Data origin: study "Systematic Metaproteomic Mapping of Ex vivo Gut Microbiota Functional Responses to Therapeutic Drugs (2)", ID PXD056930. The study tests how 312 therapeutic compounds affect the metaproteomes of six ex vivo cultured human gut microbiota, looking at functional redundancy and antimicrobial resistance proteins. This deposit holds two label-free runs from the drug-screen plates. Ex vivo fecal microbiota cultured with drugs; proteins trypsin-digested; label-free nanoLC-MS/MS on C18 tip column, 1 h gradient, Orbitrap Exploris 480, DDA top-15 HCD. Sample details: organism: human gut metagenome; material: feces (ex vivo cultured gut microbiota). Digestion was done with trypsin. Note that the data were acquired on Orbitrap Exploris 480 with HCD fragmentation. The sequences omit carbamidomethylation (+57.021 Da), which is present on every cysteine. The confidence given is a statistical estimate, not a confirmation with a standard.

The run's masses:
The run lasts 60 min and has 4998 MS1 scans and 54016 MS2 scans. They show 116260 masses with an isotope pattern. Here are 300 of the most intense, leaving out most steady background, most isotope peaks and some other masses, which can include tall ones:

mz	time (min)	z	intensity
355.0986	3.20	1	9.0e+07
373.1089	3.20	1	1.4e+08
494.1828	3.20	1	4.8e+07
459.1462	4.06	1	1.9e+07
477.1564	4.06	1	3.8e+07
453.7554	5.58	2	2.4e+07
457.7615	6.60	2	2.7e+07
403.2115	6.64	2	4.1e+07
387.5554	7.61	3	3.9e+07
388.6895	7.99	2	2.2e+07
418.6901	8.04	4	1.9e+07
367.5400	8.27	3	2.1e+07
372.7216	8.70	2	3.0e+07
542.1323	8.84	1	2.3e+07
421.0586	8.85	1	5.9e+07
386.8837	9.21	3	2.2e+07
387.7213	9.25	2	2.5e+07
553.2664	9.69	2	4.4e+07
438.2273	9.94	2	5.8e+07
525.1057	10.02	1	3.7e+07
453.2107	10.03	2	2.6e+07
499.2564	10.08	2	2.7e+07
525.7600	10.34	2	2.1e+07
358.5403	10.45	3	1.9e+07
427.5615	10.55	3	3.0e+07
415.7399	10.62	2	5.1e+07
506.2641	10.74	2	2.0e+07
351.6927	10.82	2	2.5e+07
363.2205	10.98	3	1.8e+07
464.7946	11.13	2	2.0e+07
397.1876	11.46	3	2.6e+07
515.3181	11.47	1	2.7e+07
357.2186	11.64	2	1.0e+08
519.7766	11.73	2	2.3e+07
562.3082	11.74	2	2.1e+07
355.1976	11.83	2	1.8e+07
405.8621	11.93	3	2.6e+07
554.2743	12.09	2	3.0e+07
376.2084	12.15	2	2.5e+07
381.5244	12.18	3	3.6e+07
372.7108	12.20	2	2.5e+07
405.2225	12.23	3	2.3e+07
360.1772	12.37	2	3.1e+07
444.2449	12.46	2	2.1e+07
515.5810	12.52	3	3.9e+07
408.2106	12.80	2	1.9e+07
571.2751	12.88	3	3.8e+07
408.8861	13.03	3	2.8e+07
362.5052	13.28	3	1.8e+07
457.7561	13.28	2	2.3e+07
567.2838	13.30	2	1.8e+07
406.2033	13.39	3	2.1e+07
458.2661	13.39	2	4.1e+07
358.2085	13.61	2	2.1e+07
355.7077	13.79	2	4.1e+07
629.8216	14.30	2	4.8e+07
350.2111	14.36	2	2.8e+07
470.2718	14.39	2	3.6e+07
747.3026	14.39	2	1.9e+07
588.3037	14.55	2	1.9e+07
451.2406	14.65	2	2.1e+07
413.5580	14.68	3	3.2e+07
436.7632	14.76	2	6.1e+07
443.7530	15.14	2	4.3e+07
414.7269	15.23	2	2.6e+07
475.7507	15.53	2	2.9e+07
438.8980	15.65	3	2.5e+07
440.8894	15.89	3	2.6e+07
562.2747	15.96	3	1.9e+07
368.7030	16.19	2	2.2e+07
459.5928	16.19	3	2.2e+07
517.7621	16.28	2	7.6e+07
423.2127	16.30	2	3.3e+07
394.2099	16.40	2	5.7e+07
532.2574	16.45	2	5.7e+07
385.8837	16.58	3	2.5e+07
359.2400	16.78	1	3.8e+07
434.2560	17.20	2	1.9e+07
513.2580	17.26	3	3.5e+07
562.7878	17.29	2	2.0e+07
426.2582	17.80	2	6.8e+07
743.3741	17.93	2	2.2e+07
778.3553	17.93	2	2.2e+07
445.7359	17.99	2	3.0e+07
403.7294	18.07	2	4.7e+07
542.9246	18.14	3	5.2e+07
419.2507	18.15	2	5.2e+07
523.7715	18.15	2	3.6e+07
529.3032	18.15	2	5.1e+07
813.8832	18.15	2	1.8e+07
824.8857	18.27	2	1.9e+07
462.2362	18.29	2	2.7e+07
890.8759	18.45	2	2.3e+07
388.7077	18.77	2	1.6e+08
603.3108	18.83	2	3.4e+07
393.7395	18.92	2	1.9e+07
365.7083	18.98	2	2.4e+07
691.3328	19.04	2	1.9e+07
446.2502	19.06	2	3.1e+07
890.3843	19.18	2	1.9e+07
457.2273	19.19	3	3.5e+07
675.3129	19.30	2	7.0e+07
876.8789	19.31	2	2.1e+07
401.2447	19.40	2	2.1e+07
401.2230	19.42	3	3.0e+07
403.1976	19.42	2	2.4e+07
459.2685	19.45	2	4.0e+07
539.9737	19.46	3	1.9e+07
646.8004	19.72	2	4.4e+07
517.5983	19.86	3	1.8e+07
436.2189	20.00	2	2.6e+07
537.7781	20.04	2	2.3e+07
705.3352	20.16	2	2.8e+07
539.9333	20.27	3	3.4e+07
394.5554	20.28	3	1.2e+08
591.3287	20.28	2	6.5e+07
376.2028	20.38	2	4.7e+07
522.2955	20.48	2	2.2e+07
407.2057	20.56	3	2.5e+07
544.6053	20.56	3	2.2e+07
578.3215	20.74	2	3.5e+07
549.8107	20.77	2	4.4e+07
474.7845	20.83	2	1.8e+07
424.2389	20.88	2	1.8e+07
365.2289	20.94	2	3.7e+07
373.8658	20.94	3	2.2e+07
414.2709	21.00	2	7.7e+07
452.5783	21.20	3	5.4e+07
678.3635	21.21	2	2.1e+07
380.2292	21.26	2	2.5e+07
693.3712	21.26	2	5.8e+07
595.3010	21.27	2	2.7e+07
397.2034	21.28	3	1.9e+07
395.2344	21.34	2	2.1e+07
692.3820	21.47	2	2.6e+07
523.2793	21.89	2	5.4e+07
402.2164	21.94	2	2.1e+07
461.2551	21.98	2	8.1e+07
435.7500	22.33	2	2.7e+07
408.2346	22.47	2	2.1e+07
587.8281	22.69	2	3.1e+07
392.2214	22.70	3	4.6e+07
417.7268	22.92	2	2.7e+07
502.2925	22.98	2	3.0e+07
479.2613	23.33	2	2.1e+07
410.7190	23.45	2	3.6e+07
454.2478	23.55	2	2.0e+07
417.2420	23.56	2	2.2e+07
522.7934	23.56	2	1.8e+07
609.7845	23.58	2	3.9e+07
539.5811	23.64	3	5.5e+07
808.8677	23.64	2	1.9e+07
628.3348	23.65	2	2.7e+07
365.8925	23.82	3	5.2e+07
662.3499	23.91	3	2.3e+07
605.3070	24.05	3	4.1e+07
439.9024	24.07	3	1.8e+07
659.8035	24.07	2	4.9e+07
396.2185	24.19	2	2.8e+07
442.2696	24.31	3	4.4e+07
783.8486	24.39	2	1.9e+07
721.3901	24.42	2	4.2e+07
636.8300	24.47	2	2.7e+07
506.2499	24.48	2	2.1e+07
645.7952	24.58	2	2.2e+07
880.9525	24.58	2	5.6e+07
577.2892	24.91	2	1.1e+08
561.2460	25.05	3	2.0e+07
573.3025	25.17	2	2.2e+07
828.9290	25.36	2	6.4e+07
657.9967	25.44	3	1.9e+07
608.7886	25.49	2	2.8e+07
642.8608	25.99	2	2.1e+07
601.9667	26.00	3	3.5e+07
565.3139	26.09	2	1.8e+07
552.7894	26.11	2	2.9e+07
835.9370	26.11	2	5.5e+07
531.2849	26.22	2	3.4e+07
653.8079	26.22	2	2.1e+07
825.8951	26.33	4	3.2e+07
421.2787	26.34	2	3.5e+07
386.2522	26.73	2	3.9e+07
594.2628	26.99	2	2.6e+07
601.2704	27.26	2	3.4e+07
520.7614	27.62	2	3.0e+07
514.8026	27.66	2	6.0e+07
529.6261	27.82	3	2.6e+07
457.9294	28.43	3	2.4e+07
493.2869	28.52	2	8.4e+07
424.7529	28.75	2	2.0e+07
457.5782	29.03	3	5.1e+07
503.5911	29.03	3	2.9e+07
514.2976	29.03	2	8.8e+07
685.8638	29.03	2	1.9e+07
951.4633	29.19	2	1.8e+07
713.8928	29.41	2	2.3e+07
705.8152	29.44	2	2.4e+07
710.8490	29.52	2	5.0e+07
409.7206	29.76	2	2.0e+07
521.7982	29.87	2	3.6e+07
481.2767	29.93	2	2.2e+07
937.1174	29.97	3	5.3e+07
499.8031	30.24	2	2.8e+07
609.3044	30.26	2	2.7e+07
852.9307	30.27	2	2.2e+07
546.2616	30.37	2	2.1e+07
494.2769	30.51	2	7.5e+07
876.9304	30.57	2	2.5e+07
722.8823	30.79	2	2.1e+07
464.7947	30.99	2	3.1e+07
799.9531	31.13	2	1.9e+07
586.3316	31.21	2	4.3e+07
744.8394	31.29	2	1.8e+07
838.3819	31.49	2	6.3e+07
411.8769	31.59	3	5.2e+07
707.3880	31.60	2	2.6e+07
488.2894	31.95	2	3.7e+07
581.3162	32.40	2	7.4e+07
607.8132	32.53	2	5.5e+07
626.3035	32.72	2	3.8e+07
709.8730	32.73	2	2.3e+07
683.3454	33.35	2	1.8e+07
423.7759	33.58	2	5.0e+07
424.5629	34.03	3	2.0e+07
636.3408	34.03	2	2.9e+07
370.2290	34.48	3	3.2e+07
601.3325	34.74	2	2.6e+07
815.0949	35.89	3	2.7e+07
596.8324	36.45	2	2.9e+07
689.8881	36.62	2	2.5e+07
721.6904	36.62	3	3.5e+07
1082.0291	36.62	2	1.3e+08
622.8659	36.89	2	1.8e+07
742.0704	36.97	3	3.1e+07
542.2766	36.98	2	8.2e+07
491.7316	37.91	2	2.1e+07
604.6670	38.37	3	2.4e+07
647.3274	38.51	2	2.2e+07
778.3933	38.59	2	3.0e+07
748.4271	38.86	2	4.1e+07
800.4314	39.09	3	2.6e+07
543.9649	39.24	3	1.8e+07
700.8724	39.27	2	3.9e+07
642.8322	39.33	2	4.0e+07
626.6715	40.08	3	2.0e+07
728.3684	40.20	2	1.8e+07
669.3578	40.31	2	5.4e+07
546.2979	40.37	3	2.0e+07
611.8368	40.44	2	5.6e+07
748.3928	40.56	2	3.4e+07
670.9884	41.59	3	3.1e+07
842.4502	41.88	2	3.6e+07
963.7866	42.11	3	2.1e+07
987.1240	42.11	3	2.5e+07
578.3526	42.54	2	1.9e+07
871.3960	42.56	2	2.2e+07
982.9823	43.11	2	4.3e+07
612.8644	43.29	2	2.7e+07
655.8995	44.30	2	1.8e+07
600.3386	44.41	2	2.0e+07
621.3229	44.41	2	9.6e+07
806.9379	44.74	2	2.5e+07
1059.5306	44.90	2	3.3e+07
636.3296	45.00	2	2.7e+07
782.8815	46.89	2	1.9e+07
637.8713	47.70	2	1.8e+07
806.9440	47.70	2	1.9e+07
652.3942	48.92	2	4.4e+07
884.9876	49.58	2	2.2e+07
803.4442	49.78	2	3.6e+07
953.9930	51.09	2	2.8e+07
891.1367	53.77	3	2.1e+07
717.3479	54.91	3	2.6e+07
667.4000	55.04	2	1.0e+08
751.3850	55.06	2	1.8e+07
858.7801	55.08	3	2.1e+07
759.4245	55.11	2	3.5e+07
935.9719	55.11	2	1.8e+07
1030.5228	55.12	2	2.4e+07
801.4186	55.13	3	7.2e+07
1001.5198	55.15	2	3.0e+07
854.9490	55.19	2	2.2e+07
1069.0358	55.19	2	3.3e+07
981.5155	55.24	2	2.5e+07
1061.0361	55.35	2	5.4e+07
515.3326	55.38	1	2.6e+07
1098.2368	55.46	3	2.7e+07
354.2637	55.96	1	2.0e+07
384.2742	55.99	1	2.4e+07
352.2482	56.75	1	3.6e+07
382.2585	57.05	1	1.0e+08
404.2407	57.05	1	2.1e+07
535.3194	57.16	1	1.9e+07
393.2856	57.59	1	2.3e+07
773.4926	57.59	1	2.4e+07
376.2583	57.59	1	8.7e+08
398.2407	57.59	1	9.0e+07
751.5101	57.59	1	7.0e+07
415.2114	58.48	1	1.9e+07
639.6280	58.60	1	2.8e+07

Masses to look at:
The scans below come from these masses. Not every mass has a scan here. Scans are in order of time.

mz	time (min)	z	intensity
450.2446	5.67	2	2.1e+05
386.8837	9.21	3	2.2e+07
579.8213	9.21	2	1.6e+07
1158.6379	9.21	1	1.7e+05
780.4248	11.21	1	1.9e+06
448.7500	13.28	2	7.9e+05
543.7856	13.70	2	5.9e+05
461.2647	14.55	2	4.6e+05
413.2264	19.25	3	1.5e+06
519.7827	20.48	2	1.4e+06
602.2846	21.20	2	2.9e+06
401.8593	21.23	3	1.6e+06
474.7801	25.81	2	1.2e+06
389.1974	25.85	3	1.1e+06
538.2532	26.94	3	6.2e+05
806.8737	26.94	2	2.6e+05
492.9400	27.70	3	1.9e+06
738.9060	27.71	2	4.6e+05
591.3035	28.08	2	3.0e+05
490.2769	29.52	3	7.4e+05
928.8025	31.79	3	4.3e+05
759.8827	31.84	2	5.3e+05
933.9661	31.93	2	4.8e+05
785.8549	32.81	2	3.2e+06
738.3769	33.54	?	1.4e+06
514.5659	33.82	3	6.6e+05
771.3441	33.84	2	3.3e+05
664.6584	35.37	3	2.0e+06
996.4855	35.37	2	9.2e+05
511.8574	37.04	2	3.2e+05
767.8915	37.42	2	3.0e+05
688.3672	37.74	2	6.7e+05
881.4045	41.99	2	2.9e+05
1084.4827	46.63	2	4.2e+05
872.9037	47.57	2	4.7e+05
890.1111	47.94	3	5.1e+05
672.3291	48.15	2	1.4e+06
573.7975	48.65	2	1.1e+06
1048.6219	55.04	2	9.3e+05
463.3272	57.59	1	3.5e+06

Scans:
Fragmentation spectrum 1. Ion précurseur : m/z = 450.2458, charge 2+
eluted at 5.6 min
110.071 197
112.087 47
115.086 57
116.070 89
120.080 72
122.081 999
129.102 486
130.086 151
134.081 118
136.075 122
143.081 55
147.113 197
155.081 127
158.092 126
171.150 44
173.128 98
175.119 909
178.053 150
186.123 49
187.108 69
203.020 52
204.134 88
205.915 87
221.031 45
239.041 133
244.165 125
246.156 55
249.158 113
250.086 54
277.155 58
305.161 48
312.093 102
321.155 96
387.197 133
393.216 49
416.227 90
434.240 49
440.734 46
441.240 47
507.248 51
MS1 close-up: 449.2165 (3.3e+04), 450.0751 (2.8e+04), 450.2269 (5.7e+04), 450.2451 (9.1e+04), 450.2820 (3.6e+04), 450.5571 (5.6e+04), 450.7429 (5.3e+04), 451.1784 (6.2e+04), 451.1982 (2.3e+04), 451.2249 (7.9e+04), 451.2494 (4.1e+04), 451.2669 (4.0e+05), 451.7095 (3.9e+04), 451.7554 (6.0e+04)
Peaks accounted for: no ion series assigned
ID: no reliable match

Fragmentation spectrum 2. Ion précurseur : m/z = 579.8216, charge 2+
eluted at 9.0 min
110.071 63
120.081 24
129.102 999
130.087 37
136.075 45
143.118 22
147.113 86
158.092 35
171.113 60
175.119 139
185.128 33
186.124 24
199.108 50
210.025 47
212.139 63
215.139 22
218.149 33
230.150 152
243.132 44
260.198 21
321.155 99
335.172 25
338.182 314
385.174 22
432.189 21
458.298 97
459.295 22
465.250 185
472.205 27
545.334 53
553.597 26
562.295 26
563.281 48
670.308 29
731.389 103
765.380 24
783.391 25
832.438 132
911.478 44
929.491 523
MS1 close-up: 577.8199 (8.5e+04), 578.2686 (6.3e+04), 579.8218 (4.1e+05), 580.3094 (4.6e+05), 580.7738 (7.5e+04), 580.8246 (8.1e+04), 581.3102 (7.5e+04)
Peaks accounted for: 129.102 [y1-18] | 929.491 [y9] | 465.250 [y9^2] | 230.150 [b2] | 832.438 [y8] | 731.389 [y7] | 458.298 [y4] | 147.113 [y1] | 212.139 [b2-18] | 545.334 [y5] | 911.478 [y9-18] | 130.087 [y1-17] | 472.205 [int PTGES] | 385.174 [int PTGE] | 260.198 [y2]
ID: TKPTGESPTLK [secure, 99%]

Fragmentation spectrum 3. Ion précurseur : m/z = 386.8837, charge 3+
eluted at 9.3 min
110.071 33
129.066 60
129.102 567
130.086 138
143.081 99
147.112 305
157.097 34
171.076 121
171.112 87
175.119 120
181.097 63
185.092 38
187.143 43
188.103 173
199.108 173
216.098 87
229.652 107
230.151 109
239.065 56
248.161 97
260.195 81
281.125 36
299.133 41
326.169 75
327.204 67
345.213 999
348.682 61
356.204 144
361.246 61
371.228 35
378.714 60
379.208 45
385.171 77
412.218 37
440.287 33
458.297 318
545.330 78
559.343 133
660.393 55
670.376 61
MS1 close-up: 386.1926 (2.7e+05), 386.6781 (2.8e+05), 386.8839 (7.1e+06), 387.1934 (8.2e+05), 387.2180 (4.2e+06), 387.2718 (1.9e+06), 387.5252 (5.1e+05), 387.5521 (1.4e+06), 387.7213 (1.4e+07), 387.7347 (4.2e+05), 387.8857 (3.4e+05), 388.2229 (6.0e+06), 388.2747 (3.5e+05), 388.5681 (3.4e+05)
The same neutral mass as scan 2, at another charge and at about the same time. Shared peaks include scan 2's b2, y1, y2, y4 and y5.
Peaks accounted for: 129.102 [y1-18] | 458.297 [y4] | 147.112 [y1] | 130.086 [y1-17] | 230.151 [b2] | 229.652 [y4^2] | 260.195 [y2] | 545.330 [y5] | 385.171 [int PTGE] | 327.204 [b3] | 361.246 [y3] | 440.287 [y4-18]
ID: TKPTGESPTLK [secure, 99%]

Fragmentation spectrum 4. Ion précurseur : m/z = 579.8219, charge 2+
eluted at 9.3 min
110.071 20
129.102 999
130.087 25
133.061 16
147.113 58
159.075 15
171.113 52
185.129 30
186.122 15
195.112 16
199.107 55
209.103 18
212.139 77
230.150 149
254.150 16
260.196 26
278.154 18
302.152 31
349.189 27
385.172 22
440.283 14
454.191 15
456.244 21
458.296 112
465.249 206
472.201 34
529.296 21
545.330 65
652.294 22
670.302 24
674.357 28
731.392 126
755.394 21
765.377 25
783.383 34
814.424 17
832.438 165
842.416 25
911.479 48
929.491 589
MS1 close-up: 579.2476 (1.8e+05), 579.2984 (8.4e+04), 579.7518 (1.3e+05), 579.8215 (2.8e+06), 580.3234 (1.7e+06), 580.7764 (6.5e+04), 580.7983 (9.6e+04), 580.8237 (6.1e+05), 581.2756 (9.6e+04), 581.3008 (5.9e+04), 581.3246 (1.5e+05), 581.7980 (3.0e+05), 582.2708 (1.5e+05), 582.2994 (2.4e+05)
The same neutral mass as scan 3, at another charge and at about the same time. The peaks in common include scan 3's b2, y1, y2, y4 and y5.
Peaks accounted for: 129.102 [y1-18] | 929.491 [y9] | 465.249 [y9^2] | 832.438 [y8] | 230.150 [b2] | 731.392 [y7] | 458.296 [y4] | 212.139 [b2-18] | 545.330 [y5] | 147.113 [y1] | 199.107 [int PT] | 171.113 [int PT-28] | 911.479 [y9-18] | 472.201 [int PTGES] | 260.196 [y2] | 130.087 [y1-17] | 385.172 [int PTGE] | 456.244 [y9-18^2] | 529.296 [y10^2] | 814.424 [y8-18] | 159.075 [int TG] | 440.283 [y4-18]
ID: TKPTGESPTLK [secure, 99%]

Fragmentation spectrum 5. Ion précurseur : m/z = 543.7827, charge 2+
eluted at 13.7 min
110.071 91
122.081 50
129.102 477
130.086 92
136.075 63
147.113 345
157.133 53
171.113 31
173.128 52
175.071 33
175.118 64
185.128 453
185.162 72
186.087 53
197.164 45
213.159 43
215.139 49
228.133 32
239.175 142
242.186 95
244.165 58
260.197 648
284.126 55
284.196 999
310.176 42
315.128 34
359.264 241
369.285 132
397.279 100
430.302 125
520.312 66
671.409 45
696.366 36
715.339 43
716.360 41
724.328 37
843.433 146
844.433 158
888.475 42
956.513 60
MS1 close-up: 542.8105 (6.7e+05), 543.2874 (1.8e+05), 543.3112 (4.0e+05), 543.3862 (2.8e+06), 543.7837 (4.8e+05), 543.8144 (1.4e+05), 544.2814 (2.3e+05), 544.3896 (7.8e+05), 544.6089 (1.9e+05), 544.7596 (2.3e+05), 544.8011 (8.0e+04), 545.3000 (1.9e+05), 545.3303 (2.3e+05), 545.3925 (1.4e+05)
Peaks accounted for: 129.102 [y1-18] | 147.113 [y1] | 130.086 [y1-17] | 110.071 [immonium H] | 520.312 [y4] | 136.075 [immonium Y] | 284.126 [b5^2] | 310.176 [y2] | 175.071 [a2]
ID: DSVQHPLYK [probable, 90%]

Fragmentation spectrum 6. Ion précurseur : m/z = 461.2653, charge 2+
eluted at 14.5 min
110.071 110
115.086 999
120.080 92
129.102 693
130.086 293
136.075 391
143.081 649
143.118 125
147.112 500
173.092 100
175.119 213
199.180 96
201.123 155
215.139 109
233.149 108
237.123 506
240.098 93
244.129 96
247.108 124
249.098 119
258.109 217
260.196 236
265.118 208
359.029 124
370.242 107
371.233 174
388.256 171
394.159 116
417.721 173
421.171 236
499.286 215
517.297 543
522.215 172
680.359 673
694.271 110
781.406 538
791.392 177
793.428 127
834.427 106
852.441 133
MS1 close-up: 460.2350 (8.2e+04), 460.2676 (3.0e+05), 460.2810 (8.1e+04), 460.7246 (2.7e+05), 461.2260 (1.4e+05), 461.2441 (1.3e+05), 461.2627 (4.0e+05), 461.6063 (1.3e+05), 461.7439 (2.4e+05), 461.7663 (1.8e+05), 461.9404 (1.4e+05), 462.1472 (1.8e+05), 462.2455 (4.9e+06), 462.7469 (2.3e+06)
Peaks accounted for: 129.102 [y1-18] | 517.297 [y4] | 147.112 [y1] | 130.086 [y1-17] | 260.196 [y2] | 499.286 [y4-18] | 371.233 [y3-17] | 388.256 [y3] | 370.242 [y3-18] | 120.080 [immonium F]
ID: GAKFEQLK with an M+1 precursor [favoured, 80%]

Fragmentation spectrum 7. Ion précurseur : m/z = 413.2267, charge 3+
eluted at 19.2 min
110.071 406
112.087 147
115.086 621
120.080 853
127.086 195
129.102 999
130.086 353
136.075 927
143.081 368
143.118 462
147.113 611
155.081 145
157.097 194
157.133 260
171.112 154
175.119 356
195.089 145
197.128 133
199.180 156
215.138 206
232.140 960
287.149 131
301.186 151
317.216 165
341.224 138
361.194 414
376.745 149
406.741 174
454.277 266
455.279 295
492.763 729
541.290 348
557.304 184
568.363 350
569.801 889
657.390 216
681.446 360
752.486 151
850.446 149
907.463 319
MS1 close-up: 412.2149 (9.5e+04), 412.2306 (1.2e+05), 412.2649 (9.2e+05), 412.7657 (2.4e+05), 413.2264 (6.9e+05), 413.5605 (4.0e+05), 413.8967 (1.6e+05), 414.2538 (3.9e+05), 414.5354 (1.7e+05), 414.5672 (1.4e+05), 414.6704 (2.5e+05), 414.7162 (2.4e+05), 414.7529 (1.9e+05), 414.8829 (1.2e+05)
Peaks accounted for: 129.102 [a2] | 232.140 [y2] | 569.801 [y11^2] | 492.763 [y9^2] | 361.194 [y10^3] | 175.119 [y1] | 541.290 [y10^2] | 157.097 [b2] | 557.304 [y5] | 406.741 [y7^2] | 112.087 [immonium R-17]
ID: VGPGDRVPLDGR [secure, 99%]

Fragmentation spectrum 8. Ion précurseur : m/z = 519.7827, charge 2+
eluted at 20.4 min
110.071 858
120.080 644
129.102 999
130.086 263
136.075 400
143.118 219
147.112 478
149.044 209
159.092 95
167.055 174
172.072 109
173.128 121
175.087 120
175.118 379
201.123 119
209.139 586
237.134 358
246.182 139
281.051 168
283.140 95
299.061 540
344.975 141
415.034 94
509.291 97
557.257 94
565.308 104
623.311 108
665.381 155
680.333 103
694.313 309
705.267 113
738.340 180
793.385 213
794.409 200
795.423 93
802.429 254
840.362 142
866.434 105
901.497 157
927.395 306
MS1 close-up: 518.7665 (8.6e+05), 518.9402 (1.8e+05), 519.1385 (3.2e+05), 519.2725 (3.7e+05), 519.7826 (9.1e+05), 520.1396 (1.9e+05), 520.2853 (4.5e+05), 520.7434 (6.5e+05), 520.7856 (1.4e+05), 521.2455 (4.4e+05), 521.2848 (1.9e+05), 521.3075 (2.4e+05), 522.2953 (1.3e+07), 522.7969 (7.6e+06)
Peaks accounted for: 129.102 [y1-18] | 110.071 [immonium H] | 209.139 [a2] | 147.112 [y1] | 237.134 [b2] | 694.313 [b7] | 130.086 [y1-17] | 802.429 [y8] | 793.385 [b8] | 901.497 [y9] | 246.182 [y2]
ID: HVGDLGDVVK [secure, 99%]

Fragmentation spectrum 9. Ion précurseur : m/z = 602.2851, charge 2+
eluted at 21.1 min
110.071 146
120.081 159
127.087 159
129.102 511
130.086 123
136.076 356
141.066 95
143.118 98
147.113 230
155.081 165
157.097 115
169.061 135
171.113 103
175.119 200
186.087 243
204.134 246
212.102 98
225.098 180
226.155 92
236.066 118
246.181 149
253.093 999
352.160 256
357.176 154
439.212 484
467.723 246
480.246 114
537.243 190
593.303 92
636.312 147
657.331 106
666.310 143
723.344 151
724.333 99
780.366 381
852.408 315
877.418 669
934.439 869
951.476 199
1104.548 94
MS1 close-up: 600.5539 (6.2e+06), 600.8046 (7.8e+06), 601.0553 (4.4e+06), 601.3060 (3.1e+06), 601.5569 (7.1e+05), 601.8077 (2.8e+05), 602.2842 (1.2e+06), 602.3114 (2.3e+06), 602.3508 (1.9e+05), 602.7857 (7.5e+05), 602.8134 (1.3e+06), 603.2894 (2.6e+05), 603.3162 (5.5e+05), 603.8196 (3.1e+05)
Peaks accounted for: 253.093 [b2] | 129.102 [y1-18] | 852.408 [y8] | 352.160 [b3] | 204.134 [y2] | 147.113 [y1] | 951.476 [y9] | 225.098 [a2] | 120.081 [immonium F] | 110.071 [immonium H] | 666.310 [y6] | 130.086 [y1-17] | 157.097 [int VG] | 480.246 [y4]
ID: DHVSVGEFEGK [secure, 99%]

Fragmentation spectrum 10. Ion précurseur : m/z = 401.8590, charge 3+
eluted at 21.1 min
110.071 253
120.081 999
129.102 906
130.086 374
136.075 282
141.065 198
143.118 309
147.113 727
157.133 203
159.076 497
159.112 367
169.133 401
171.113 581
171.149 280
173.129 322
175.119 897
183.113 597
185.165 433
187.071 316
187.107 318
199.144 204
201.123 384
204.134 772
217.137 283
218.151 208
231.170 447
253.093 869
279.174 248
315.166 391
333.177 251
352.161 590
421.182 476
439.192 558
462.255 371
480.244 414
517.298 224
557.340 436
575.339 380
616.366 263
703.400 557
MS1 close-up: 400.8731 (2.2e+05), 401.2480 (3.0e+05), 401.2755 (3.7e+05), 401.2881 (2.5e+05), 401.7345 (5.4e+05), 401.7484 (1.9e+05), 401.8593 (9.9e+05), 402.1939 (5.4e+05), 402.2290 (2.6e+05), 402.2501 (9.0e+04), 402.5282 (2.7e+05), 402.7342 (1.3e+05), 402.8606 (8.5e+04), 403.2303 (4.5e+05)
Same neutral mass as scan 9, in a different charge state and at about the same time. Shared peaks include that scan's b2, b3, y1, y2 and y4.
Peaks accounted for: 120.081 [immonium F] | 129.102 [y1-18] | 253.093 [b2] | 204.134 [y2] | 147.113 [y1] | 352.161 [b3] | 439.192 [b4] | 421.182 [b4-18] | 480.244 [y4] | 315.166 [y3-18] | 130.086 [y1-17] | 187.107 [y2-17] | 110.071 [immonium H] | 333.177 [y3]
ID: DHVSVGEFEGK [secure, 99%]

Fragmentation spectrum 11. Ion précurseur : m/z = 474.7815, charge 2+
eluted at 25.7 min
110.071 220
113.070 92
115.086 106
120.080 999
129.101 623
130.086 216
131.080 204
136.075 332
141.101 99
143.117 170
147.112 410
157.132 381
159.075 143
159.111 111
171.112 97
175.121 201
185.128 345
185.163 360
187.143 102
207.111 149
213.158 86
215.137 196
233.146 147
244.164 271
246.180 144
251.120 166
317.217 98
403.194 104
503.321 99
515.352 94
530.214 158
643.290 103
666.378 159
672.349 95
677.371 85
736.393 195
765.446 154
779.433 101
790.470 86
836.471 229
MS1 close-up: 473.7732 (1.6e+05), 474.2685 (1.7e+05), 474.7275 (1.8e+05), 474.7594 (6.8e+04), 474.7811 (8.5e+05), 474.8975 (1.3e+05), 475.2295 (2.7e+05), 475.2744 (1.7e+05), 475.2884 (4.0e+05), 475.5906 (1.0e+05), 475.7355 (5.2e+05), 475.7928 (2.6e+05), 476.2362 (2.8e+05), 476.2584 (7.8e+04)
Peaks accounted for: 120.080 [immonium F] | 129.101 [y1-18] | 147.112 [y1] | 130.086 [y1-17] | 131.080 [a2] | 246.180 [y2] | 159.075 [b2] | 317.217 [y3] | 515.352 [y5] | 790.470 [y7]
ID: GTFQVVAVK [secure, 99%]

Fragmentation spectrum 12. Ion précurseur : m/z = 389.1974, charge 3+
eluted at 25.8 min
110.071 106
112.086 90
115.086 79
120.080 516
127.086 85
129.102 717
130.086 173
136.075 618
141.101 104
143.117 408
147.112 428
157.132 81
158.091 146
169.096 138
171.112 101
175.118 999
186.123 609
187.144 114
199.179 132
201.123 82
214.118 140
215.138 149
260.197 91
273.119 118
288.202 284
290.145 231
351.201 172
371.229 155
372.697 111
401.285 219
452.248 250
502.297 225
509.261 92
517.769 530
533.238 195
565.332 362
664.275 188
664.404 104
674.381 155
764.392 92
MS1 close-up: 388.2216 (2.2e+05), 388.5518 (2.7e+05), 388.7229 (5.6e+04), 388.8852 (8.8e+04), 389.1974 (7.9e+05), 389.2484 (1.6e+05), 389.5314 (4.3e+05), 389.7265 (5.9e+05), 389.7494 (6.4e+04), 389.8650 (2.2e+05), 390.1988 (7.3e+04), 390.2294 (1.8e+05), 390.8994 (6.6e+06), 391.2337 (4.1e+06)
Peaks accounted for: 175.118 [y1] | 517.769 [y8^2] | 120.080 [immonium F] | 290.145 [y2] | 502.297 [y4] | 664.275 [b5] | 158.091 [y1-17] | 273.119 [y2-17] | 764.392 [y6] | 509.261 [y8-17^2] | 112.086 [immonium R-17]
ID: MNRFDLVDR [secure, 99%]

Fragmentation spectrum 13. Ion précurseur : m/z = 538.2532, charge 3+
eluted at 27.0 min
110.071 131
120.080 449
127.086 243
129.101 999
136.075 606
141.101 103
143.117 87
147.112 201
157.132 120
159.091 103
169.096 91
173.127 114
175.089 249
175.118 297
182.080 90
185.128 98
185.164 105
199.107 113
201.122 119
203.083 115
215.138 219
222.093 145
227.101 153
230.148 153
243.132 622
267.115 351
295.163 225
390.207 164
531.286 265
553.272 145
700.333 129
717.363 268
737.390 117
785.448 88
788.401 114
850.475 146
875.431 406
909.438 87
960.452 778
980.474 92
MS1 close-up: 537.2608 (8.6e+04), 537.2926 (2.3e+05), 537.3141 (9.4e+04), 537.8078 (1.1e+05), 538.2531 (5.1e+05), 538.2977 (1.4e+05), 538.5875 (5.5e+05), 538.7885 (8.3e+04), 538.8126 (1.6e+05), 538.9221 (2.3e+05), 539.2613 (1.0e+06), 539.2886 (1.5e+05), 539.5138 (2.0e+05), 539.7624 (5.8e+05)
Peaks accounted for: 960.452 [y8] | 136.075 [immonium Y] | 120.080 [immonium F] | 267.115 [a2] | 175.118 [y1] | 390.207 [y4] | 553.272 [y5] | 700.333 [y6]
ID: MYETKPYFYGTGR [probable, 90%]

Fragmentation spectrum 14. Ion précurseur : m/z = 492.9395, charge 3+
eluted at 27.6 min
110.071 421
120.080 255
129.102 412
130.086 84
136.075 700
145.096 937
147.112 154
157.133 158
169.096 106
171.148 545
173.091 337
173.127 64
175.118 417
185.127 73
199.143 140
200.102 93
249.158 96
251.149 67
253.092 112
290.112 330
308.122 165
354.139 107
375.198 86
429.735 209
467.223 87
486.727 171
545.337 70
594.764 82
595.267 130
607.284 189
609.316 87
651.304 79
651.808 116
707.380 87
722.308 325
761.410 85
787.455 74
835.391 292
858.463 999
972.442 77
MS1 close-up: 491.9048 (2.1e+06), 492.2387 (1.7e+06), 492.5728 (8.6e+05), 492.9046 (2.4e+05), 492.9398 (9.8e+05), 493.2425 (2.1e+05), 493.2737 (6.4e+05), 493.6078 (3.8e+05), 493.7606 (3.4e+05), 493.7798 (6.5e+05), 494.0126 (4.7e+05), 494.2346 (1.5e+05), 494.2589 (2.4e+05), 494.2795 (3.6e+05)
Peaks accounted for: 858.463 [y7] | 136.075 [immonium Y] | 171.148 [a2] | 175.118 [y1] | 290.112 [int GSY-18] | 429.735 [y7^2] | 308.122 [int GSY] | 199.143 [b2] | 761.410 [y6] | 545.337 [y4]
ID: VVGSYIPTDELKR [probable, 90%]
Probably co-isolated: TALTDHLDTMAER, 3+, precursor 491.91. Ions: 173.091 [b2] | 375.198 [y3] | 607.284 [y5] | 722.308 [y6] | 835.391 [y7]

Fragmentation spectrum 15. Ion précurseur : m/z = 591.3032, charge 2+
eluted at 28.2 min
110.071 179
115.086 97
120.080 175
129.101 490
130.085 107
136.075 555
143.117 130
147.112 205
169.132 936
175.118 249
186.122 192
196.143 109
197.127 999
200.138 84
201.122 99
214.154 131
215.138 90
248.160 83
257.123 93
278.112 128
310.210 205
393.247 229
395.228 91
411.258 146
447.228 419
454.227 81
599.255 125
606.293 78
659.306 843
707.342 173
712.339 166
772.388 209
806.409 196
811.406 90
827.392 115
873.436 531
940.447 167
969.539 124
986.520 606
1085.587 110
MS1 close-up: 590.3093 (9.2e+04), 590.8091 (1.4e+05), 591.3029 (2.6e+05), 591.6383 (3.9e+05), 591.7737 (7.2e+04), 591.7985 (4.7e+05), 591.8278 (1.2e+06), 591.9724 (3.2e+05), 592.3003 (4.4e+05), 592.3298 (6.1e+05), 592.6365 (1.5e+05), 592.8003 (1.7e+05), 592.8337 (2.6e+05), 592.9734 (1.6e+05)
Peaks accounted for: 136.075 [immonium Y] | 175.118 [y1] | 940.447 [y7] | 712.339 [y5] | 214.154 [a2] | 599.255 [y4] | 811.406 [y6]
ID: QIEVLYCTR [secure, 99%]
Probably co-isolated: PVITLPDGSQR, 2+, precursor 591.83. Ions: 197.127 [b2] | 310.210 [b3] | 411.258 [b4] | 447.228 [y4] | 659.306 [y6] | 772.388 [y7] | 873.436 [y8] | 986.520 [y9] | 1085.587 [y10]

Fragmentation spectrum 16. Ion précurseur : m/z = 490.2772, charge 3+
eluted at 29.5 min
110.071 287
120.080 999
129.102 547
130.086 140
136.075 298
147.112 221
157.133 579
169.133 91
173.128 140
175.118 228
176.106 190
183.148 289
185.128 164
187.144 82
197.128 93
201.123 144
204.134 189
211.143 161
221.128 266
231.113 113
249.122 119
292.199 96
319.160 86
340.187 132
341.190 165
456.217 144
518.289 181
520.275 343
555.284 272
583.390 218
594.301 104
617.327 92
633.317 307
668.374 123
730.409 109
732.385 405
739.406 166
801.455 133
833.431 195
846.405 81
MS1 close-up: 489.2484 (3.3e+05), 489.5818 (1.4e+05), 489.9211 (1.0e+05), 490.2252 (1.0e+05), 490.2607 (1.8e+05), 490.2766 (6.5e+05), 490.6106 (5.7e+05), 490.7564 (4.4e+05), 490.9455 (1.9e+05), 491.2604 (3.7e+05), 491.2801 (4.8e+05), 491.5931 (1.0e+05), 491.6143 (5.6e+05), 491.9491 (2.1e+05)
Peaks accounted for: 129.102 [y1-18] | 520.275 [b4] | 136.075 [immonium Y] | 110.071 [immonium H] | 555.284 [y5] | 147.112 [y1] | 739.406 [y7] | 341.190 [y3] | 211.143 [b2-17] | 456.217 [y4] | 130.086 [y1-17] | 801.455 [b7] | 340.187 [b3-17] | 668.374 [y6] | 730.409 [b6] | 617.327 [b5]
ID: KVEYPIAIVDGHK [secure, 99%]

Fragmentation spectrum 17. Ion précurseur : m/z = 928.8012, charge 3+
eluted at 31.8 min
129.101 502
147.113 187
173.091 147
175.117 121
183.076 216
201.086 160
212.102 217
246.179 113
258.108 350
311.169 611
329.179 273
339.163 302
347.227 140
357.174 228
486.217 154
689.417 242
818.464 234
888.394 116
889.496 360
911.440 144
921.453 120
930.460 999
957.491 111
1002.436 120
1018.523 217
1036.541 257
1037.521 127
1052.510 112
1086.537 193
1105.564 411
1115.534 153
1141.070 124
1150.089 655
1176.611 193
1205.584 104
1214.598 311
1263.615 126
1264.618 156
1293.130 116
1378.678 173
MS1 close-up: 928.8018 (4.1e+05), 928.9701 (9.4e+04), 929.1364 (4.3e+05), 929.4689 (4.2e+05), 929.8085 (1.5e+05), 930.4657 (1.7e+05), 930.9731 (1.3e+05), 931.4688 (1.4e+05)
Peaks accounted for: 1150.089 [y23^2] | 129.101 [y1-18] | 1105.564 [y11] | 889.496 [y9] | 258.108 [b3] | 1214.598 [y24^2] | 339.163 [b4-18] | 329.179 [a4] | 689.417 [y7] | 818.464 [y8] | 357.174 [b4] | 1018.523 [y10] | 183.076 [b2-18] | 1176.611 [y12] | 147.113 [y1] | 1378.678 [y14] | 201.086 [b2] | 486.217 [b5] | 173.091 [a2] | 347.227 [y3] | 1141.070 [y23-18^2] | 246.179 [y2]
ID: EAGVEPVGRPEVSVDSASEAEGATLTVK [secure, 99%]

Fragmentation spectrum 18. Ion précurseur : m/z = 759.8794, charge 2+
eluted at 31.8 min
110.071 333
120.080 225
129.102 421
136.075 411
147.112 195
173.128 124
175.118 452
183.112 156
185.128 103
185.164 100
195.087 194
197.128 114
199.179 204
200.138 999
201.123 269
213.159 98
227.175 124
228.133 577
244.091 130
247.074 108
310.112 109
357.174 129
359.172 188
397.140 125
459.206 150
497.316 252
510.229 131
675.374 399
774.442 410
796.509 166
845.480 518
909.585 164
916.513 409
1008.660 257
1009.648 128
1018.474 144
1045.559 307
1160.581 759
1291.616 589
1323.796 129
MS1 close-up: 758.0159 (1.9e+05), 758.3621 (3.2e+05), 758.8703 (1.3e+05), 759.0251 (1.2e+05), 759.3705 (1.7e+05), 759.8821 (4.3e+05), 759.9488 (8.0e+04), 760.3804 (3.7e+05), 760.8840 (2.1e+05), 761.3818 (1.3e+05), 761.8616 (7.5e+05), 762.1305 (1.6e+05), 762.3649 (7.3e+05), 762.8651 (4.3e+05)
Peaks accounted for: 200.138 [a2] | 1160.581 [y11] | 1291.616 [y12] | 228.133 [b2] | 845.480 [y8] | 175.118 [y1] | 774.442 [y7] | 916.513 [y9] | 675.374 [y6] | 1045.559 [y10] | 201.123 [int VT] | 359.172 [b3] | 183.112 [int VT-18] | 173.128 [int VT-28] | 247.074 [int MD]
ID: NLMDEAAVTQTVAR [secure, 99%]

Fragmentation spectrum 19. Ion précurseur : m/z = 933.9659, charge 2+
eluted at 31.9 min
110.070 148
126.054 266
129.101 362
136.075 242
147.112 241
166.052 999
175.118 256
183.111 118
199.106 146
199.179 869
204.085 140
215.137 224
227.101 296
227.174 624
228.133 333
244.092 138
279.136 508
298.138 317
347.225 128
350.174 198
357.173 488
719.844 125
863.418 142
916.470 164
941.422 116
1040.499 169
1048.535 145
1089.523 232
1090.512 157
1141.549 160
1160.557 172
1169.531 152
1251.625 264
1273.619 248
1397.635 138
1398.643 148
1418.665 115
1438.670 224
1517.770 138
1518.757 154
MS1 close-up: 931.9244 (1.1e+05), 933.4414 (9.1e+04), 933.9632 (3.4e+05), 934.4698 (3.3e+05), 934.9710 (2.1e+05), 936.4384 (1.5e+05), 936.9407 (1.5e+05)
Peaks accounted for: 166.052 [y1] | 199.179 [a2] | 227.174 [b2] | 279.136 [y2] | 298.138 [int PEA] | 227.101 [int PE] | 136.075 [immonium Y] | 1438.670 [y13] | 215.137 [y2-64] | 350.174 [y3] | 1040.499 [y9] | 1141.549 [y10] | 199.106 [int PE-28] | 719.844 [y13^2] | 1418.665 [b13]
ID: ILSDPEATANDKYVALM(ox) [secure, 99%]

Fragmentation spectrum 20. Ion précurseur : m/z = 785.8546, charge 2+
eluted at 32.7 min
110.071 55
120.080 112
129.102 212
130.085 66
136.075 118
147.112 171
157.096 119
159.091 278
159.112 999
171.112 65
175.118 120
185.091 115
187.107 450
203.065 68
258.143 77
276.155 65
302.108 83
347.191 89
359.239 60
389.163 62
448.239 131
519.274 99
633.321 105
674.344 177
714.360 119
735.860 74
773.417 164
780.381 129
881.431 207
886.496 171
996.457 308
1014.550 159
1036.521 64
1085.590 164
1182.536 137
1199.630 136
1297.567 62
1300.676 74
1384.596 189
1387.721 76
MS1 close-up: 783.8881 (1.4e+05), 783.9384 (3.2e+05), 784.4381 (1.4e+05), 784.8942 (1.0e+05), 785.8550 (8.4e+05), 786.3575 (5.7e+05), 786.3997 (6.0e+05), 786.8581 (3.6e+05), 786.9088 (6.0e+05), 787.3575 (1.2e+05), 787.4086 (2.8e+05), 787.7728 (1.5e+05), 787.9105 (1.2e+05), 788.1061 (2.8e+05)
Peaks accounted for: 159.112 [a2] | 187.107 [b2] | 996.457 [y9] | 159.091 [immonium W] | 129.102 [y1-18] | 881.431 [y8] | 1384.596 [y12] | 147.112 [y1] | 1182.536 [y10] | 448.239 [y4] | 780.381 [y7] | 120.080 [immonium F] | 633.321 [y6] | 519.274 [y5] | 347.191 [y3] | 258.143 [y2-18] | 203.065 [int SD] | 130.085 [y1-17] | 276.155 [y2] | 389.163 [b4] | 1297.567 [y11]
ID: SVSDWDTFNATAEK [secure, 99%]
Probably co-isolated: SPSTNAQLVAEDIAR, 2+, precursor 786.40. Ions: 175.118 [y1] | 185.091 [b2] | 359.239 [y3] | 674.344 [y6] | 773.417 [y7] | 886.496 [y8] | 1014.550 [y9] | 1085.590 [y10] | 1199.630 [y11] | 1300.676 [y12]

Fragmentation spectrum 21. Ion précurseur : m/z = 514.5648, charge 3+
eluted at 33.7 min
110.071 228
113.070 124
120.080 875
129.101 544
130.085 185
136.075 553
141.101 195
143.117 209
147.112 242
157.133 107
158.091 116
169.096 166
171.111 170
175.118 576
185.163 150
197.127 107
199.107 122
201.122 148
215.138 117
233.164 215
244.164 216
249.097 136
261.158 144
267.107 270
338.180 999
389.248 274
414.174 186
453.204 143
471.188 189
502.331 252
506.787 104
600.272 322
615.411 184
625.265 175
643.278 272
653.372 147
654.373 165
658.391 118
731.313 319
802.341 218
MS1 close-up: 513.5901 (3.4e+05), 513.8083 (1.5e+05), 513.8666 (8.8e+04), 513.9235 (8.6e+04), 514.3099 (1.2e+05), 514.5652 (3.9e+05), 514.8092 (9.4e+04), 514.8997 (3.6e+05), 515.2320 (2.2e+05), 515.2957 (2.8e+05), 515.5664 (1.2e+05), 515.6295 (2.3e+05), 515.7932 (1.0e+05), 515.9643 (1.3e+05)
Peaks accounted for: 120.080 [immonium F] | 175.118 [y1] | 731.313 [y5] | 643.278 [b6] | 267.107 [b2] | 110.071 [immonium H] | 414.174 [b3] | 625.265 [b6-18] | 249.097 [b2-18] | 158.091 [y1-17]
ID: EHFAGTPAM(ox)FDFR [secure, 99%]

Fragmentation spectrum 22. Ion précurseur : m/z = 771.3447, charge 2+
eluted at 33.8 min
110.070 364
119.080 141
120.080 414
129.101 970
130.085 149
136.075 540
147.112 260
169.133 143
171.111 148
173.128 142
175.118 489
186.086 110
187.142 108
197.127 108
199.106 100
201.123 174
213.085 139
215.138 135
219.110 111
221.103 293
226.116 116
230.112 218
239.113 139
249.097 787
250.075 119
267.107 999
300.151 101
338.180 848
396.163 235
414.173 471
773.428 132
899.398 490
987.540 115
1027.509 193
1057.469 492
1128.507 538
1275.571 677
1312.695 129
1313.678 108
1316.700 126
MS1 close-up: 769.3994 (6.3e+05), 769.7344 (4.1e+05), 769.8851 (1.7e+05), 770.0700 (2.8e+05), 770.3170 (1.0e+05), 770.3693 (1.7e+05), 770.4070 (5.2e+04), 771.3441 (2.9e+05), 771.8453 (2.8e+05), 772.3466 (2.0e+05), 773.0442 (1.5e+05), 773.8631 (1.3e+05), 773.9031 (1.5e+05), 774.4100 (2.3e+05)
The same neutral mass as scan 21, at another charge and at about the same time. Shared peaks include scan 21's b2, b3 and y1.
Peaks accounted for: 267.107 [b2] | 249.097 [b2-18] | 1275.571 [y11] | 1128.507 [y10] | 1057.469 [y9] | 899.398 [y7] | 175.118 [y1] | 414.173 [b3] | 120.080 [immonium F] | 110.070 [immonium H] | 396.163 [b3-18] | 230.112 [int AGT] | 171.111 [int TP-28] | 239.113 [a2] | 219.110 [int FA] | 199.106 [int TP]
ID: EHFAGTPAM(ox)FDFR [probable, 90%]

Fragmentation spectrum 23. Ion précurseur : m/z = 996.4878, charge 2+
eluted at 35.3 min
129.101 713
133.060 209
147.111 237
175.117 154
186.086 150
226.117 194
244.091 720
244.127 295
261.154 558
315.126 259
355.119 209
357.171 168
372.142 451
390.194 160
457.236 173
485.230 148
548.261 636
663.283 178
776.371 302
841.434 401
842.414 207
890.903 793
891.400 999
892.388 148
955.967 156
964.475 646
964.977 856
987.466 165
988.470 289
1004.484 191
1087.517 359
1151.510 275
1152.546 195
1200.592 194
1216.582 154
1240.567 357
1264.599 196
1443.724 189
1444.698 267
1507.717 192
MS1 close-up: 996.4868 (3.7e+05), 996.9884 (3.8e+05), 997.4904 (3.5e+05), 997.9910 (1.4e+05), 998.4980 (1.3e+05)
Peaks accounted for: 891.400 [y8] | 964.977 [prec-64^2+i] | 244.091 [b2] | 129.101 [y1-18] | 964.475 [prec-64^2] | 548.261 [y5] | 261.154 [y2] | 372.142 [b4] | 841.434 [b8] | 1087.517 [y10-64] | 776.371 [y7] | 244.127 [y2-17] | 988.470 [b9] | 1151.510 [y10] | 1444.698 [b13] | 315.126 [b3] | 147.111 [y1] | 355.119 [b4-17] | 1264.599 [y11] | 1200.592 [y11-64] | 1507.717 [y13] | 1004.484 [y9] | 1443.724 [y13-64] | 663.283 [y6] | 457.236 [a5] | 357.171 [int AGID] | 987.466 [prec-18^2] | 390.194 [y3] | 1216.582 [b11] | 485.230 [b5]
ID: DQAGIDKIM(ox)IDLDGTENK [secure, 99%]

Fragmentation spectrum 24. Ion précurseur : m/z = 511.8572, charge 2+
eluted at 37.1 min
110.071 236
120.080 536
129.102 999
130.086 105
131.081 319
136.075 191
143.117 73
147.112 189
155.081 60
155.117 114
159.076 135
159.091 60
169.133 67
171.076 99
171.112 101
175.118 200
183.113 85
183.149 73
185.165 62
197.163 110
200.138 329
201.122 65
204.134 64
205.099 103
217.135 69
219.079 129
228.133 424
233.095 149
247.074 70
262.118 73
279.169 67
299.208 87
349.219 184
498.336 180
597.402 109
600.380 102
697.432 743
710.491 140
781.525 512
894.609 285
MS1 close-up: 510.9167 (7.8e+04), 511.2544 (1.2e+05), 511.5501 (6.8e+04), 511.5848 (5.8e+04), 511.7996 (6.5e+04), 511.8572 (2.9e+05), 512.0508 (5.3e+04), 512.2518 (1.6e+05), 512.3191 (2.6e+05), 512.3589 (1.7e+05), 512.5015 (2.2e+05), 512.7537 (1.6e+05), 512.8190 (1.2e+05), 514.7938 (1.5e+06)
Peaks accounted for: 781.525 [y7] | 894.609 [y8] | 175.118 [y1] | 498.336 [y4] | 710.491 [y6] | 597.402 [y5] | 299.208 [y5^2]
ID: KLALVPILR [secure, 99%]

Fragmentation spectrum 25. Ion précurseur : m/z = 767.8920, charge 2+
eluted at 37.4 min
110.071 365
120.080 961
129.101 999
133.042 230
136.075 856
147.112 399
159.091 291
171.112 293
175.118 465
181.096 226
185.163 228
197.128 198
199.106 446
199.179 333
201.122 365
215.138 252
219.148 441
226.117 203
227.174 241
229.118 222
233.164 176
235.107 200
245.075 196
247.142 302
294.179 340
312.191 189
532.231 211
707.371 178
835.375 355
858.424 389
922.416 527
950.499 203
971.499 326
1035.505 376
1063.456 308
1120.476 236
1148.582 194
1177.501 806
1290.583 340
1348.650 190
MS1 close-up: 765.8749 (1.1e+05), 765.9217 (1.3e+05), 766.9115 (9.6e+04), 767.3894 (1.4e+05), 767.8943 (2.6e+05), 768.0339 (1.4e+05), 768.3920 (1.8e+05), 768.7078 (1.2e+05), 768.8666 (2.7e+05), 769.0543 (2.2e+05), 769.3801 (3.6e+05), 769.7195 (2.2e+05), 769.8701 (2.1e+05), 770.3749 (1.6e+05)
Peaks accounted for: 922.416 [y8] | 175.118 [y1] | 1035.505 [y9] | 1148.582 [y10]
ID: STPTLLSLM(ox)DEGVR [probable, 90%]

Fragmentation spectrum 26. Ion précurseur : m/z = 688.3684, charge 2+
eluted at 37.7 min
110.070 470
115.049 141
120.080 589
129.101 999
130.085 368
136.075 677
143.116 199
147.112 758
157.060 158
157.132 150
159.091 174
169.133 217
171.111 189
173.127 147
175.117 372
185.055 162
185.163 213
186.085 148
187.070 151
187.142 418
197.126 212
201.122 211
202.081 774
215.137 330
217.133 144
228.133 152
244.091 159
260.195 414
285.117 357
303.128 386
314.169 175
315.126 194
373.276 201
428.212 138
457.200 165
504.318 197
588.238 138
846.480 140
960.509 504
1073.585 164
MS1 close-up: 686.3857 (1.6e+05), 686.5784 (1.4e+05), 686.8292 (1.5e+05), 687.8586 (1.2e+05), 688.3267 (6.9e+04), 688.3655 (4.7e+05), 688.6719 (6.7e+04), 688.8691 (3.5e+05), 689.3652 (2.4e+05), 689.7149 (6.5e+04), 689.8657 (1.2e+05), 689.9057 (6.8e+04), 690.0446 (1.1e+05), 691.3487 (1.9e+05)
Peaks accounted for: 129.101 [y1-18] | 202.081 [b2] | 147.112 [y1] | 960.509 [y8] | 260.195 [y2] | 303.128 [b3] | 130.085 [y1-17] | 285.117 [b3-18] | 373.276 [y3] | 504.318 [y4] | 457.200 [int LNND] | 1073.585 [y9] | 185.055 [b2-17]
ID: SNTLNNDIMLIK [secure, 99%]

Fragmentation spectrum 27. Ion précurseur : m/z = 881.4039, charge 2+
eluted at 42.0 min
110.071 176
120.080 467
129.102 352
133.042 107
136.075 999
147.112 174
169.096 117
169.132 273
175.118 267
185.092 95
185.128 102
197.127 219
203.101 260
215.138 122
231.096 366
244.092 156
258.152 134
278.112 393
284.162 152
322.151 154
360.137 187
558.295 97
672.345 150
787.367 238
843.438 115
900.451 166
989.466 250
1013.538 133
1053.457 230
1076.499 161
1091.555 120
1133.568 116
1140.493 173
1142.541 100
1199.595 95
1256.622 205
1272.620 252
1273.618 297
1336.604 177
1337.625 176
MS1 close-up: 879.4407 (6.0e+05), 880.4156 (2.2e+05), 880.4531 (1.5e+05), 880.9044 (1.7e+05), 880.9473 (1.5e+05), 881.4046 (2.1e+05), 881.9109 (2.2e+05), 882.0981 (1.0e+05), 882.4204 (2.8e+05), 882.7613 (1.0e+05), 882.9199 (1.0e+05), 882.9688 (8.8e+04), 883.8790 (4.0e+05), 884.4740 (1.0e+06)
Peaks accounted for: 136.075 [immonium Y] | 120.080 [immonium F] | 278.112 [b3] | 1273.618 [y12-64+i] | 175.118 [y1] | 1272.620 [y12-64] | 989.466 [y9-64] | 787.367 [b8-18] | 1053.457 [y9] | 1336.604 [y12] | 1140.493 [y10] | 1076.499 [y10-64] | 322.151 [y2] | 258.152 [y2-64]
ID: GGYFPVSPVDSFADM(ox)R with an M+1 precursor [favoured, 80%]

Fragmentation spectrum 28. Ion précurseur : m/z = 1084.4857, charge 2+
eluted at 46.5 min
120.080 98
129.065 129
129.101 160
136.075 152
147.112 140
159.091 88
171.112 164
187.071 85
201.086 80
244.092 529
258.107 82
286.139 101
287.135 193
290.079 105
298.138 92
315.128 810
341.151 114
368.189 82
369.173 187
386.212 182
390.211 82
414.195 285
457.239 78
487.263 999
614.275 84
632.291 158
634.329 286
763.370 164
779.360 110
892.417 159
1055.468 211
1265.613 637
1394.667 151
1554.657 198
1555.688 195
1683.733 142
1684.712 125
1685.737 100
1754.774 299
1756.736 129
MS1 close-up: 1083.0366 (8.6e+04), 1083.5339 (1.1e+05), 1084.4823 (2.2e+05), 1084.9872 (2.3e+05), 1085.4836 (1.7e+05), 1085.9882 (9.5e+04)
Peaks accounted for: 487.263 [y4] | 315.128 [b4] | 1265.613 [y10] | 244.092 [b3] | 1754.774 [y14] | 634.329 [y5] | 414.195 [b5] | 1055.468 [y8] | 287.135 [a4] | 171.112 [int AV] | 763.370 [y6] | 129.101 [y1-18] | 892.417 [y7] | 632.291 [int PIYEE] | 136.075 [immonium Y] | 1394.667 [y11] | 1683.733 [y13] | 147.112 [y1] | 129.065 [b2] | 779.360 [int PIYEEF] | 290.079 [int EC] | 286.139 [int DAV] | 120.080 [immonium F] | 159.091 [immonium W] | 187.071 [int AD] | 614.275 [b7] | 258.107 [int ADA] | 390.211 [y3] | 201.086 [int AE]
ID: GADAVAECEPIYEEFPGWK [secure, 99%]

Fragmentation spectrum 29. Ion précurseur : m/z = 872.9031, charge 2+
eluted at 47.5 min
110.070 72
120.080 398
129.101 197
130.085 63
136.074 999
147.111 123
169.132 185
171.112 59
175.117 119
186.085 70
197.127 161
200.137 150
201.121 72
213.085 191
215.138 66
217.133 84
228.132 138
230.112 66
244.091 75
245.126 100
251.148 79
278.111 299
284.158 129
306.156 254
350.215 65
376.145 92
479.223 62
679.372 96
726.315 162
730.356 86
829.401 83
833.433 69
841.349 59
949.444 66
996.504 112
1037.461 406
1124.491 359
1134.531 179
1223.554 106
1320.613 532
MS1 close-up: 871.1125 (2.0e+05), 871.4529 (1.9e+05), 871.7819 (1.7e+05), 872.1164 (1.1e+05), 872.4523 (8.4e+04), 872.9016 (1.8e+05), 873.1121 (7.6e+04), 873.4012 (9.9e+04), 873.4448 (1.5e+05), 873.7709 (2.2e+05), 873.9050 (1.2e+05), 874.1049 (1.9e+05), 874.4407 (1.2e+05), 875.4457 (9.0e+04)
Peaks accounted for: 136.074 [immonium Y] | 1320.613 [y12] | 1037.461 [y9] | 120.080 [immonium F] | 1124.491 [y10] | 278.111 [b3] | 306.156 [y2] | 169.132 [int PV-28] | 726.315 [y6] | 197.127 [int PV] | 284.158 [int PVS] | 175.117 [y1] | 1223.554 [y11] | 245.126 [int FP] | 217.133 [int FP-28] | 841.349 [y7]
ID: GGYFPVSPVDSFADMR [secure, 99%]
Probably co-isolated: IHVLDTPGYPDYIGQDMSALDAVK, 3+, precursor 873.43. Ions: 147.111 [y1] | 251.148 [b2] | 350.215 [b3] | 679.372 [b6] | 996.504 [b9] | 1134.531 [y11]

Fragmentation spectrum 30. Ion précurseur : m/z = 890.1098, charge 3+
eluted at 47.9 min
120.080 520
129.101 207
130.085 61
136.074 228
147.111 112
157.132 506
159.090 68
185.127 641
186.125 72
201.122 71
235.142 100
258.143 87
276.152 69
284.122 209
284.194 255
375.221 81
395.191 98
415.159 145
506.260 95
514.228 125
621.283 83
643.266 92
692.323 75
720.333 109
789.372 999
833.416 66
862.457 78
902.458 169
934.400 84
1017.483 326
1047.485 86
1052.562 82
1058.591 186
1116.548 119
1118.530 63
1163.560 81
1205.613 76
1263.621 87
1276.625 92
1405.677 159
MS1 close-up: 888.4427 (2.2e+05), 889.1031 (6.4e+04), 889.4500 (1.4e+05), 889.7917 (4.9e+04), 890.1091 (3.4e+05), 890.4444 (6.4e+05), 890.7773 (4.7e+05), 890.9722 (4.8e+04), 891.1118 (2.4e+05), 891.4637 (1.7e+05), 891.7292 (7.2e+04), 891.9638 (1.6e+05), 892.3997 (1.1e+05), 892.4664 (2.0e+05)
Peaks accounted for: 789.372 [y7] | 185.127 [b2] | 120.080 [immonium F] | 157.132 [a2] | 1017.483 [y9] | 284.194 [b3] | 136.074 [immonium Y] | 284.122 [int PAD] | 129.101 [y1-18] | 902.458 [y8] | 1405.677 [b13] | 415.159 [int PADM] | 514.228 [int PADMV] | 1116.548 [y10] | 147.111 [y1] | 395.191 [y7^2] | 506.260 [y4] | 643.266 [int PADMVE] | 1276.625 [b12] | 258.143 [y2-18] | 1263.621 [y11] | 621.283 [y5] | 375.221 [y3] | 692.323 [y6] | 276.152 [y2] | 130.085 [y1-17]
ID: AIVYSDALGKEEEFVDIPADMVEK [secure, 99%]

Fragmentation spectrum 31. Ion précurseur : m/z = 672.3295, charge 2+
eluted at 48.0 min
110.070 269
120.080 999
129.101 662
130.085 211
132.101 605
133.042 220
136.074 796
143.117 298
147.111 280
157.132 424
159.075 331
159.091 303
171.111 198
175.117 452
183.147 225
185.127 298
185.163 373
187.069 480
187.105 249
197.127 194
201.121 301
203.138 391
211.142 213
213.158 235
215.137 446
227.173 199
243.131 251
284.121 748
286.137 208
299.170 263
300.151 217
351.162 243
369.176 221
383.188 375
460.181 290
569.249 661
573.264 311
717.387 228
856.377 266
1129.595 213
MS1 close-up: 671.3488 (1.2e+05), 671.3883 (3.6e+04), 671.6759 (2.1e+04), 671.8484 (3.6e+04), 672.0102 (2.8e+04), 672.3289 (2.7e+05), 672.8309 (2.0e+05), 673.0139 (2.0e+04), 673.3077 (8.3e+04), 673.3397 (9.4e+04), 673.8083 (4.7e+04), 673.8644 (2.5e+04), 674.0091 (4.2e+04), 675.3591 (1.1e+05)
Peaks accounted for: 132.101 [y1] | 215.137 [a2] | 203.138 [y2] | 573.264 [b5] | 185.127 [y2-18] | 460.181 [b4] | 856.377 [b8] | 243.131 [b2] | 133.042 [immonium C(cam)] | 300.151 [b3]
ID: ELGCIPADVADAL [secure, 98%]

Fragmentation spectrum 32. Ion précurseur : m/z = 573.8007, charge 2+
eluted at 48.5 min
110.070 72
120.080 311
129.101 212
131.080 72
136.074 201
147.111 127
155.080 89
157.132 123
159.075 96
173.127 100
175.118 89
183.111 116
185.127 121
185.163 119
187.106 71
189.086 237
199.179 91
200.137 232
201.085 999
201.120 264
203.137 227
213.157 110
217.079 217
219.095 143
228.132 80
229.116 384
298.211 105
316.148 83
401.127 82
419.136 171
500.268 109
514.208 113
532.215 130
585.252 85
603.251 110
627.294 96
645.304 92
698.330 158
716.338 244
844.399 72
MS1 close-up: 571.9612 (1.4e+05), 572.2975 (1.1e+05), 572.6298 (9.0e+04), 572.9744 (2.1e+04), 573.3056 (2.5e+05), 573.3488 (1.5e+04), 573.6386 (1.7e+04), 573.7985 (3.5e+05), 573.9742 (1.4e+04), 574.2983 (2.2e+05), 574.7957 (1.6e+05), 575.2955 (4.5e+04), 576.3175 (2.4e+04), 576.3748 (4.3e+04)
Peaks accounted for: no ion series assigned
ID: unassigned

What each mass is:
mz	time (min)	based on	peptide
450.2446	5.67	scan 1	no label
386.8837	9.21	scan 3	TKPTGESPTLK
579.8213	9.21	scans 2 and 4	TKPTGESPTLK
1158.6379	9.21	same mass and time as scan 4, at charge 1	TKPTGESPTLK
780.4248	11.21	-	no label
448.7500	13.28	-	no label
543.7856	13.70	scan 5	DSVQHPLYK
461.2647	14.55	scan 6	GAKFEQLK with an M+1 precursor (uncertain)
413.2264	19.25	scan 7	VGPGDRVPLDGR
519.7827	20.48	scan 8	HVGDLGDVVK
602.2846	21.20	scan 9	DHVSVGEFEGK
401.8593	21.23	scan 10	DHVSVGEFEGK
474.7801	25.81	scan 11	GTFQVVAVK
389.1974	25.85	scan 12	MNRFDLVDR
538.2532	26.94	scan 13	MYETKPYFYGTGR
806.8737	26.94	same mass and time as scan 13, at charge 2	MYETKPYFYGTGR
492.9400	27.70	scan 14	VVGSYIPTDELKR
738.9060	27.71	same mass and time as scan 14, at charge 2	VVGSYIPTDELKR
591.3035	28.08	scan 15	QIEVLYCTR
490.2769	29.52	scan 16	KVEYPIAIVDGHK
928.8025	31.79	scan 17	EAGVEPVGRPEVSVDSASEAEGATLTVK
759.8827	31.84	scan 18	NLMDEAAVTQTVAR
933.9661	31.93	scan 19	ILSDPEATANDKYVALM(ox)
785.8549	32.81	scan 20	SVSDWDTFNATAEK
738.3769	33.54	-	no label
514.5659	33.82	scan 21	EHFAGTPAM(ox)FDFR
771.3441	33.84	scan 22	EHFAGTPAM(ox)FDFR
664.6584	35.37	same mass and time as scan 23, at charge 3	DQAGIDKIM(ox)IDLDGTENK
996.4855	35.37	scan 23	DQAGIDKIM(ox)IDLDGTENK
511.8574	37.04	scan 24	KLALVPILR
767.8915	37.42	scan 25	STPTLLSLM(ox)DEGVR
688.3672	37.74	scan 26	SNTLNNDIMLIK
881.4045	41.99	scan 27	GGYFPVSPVDSFADM(ox)R with an M+1 precursor (uncertain)
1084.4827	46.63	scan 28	GADAVAECEPIYEEFPGWK
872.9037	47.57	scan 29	GGYFPVSPVDSFADMR
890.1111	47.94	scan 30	AIVYSDALGKEEEFVDIPADMVEK
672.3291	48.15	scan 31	ELGCIPADVADAL
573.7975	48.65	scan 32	no label
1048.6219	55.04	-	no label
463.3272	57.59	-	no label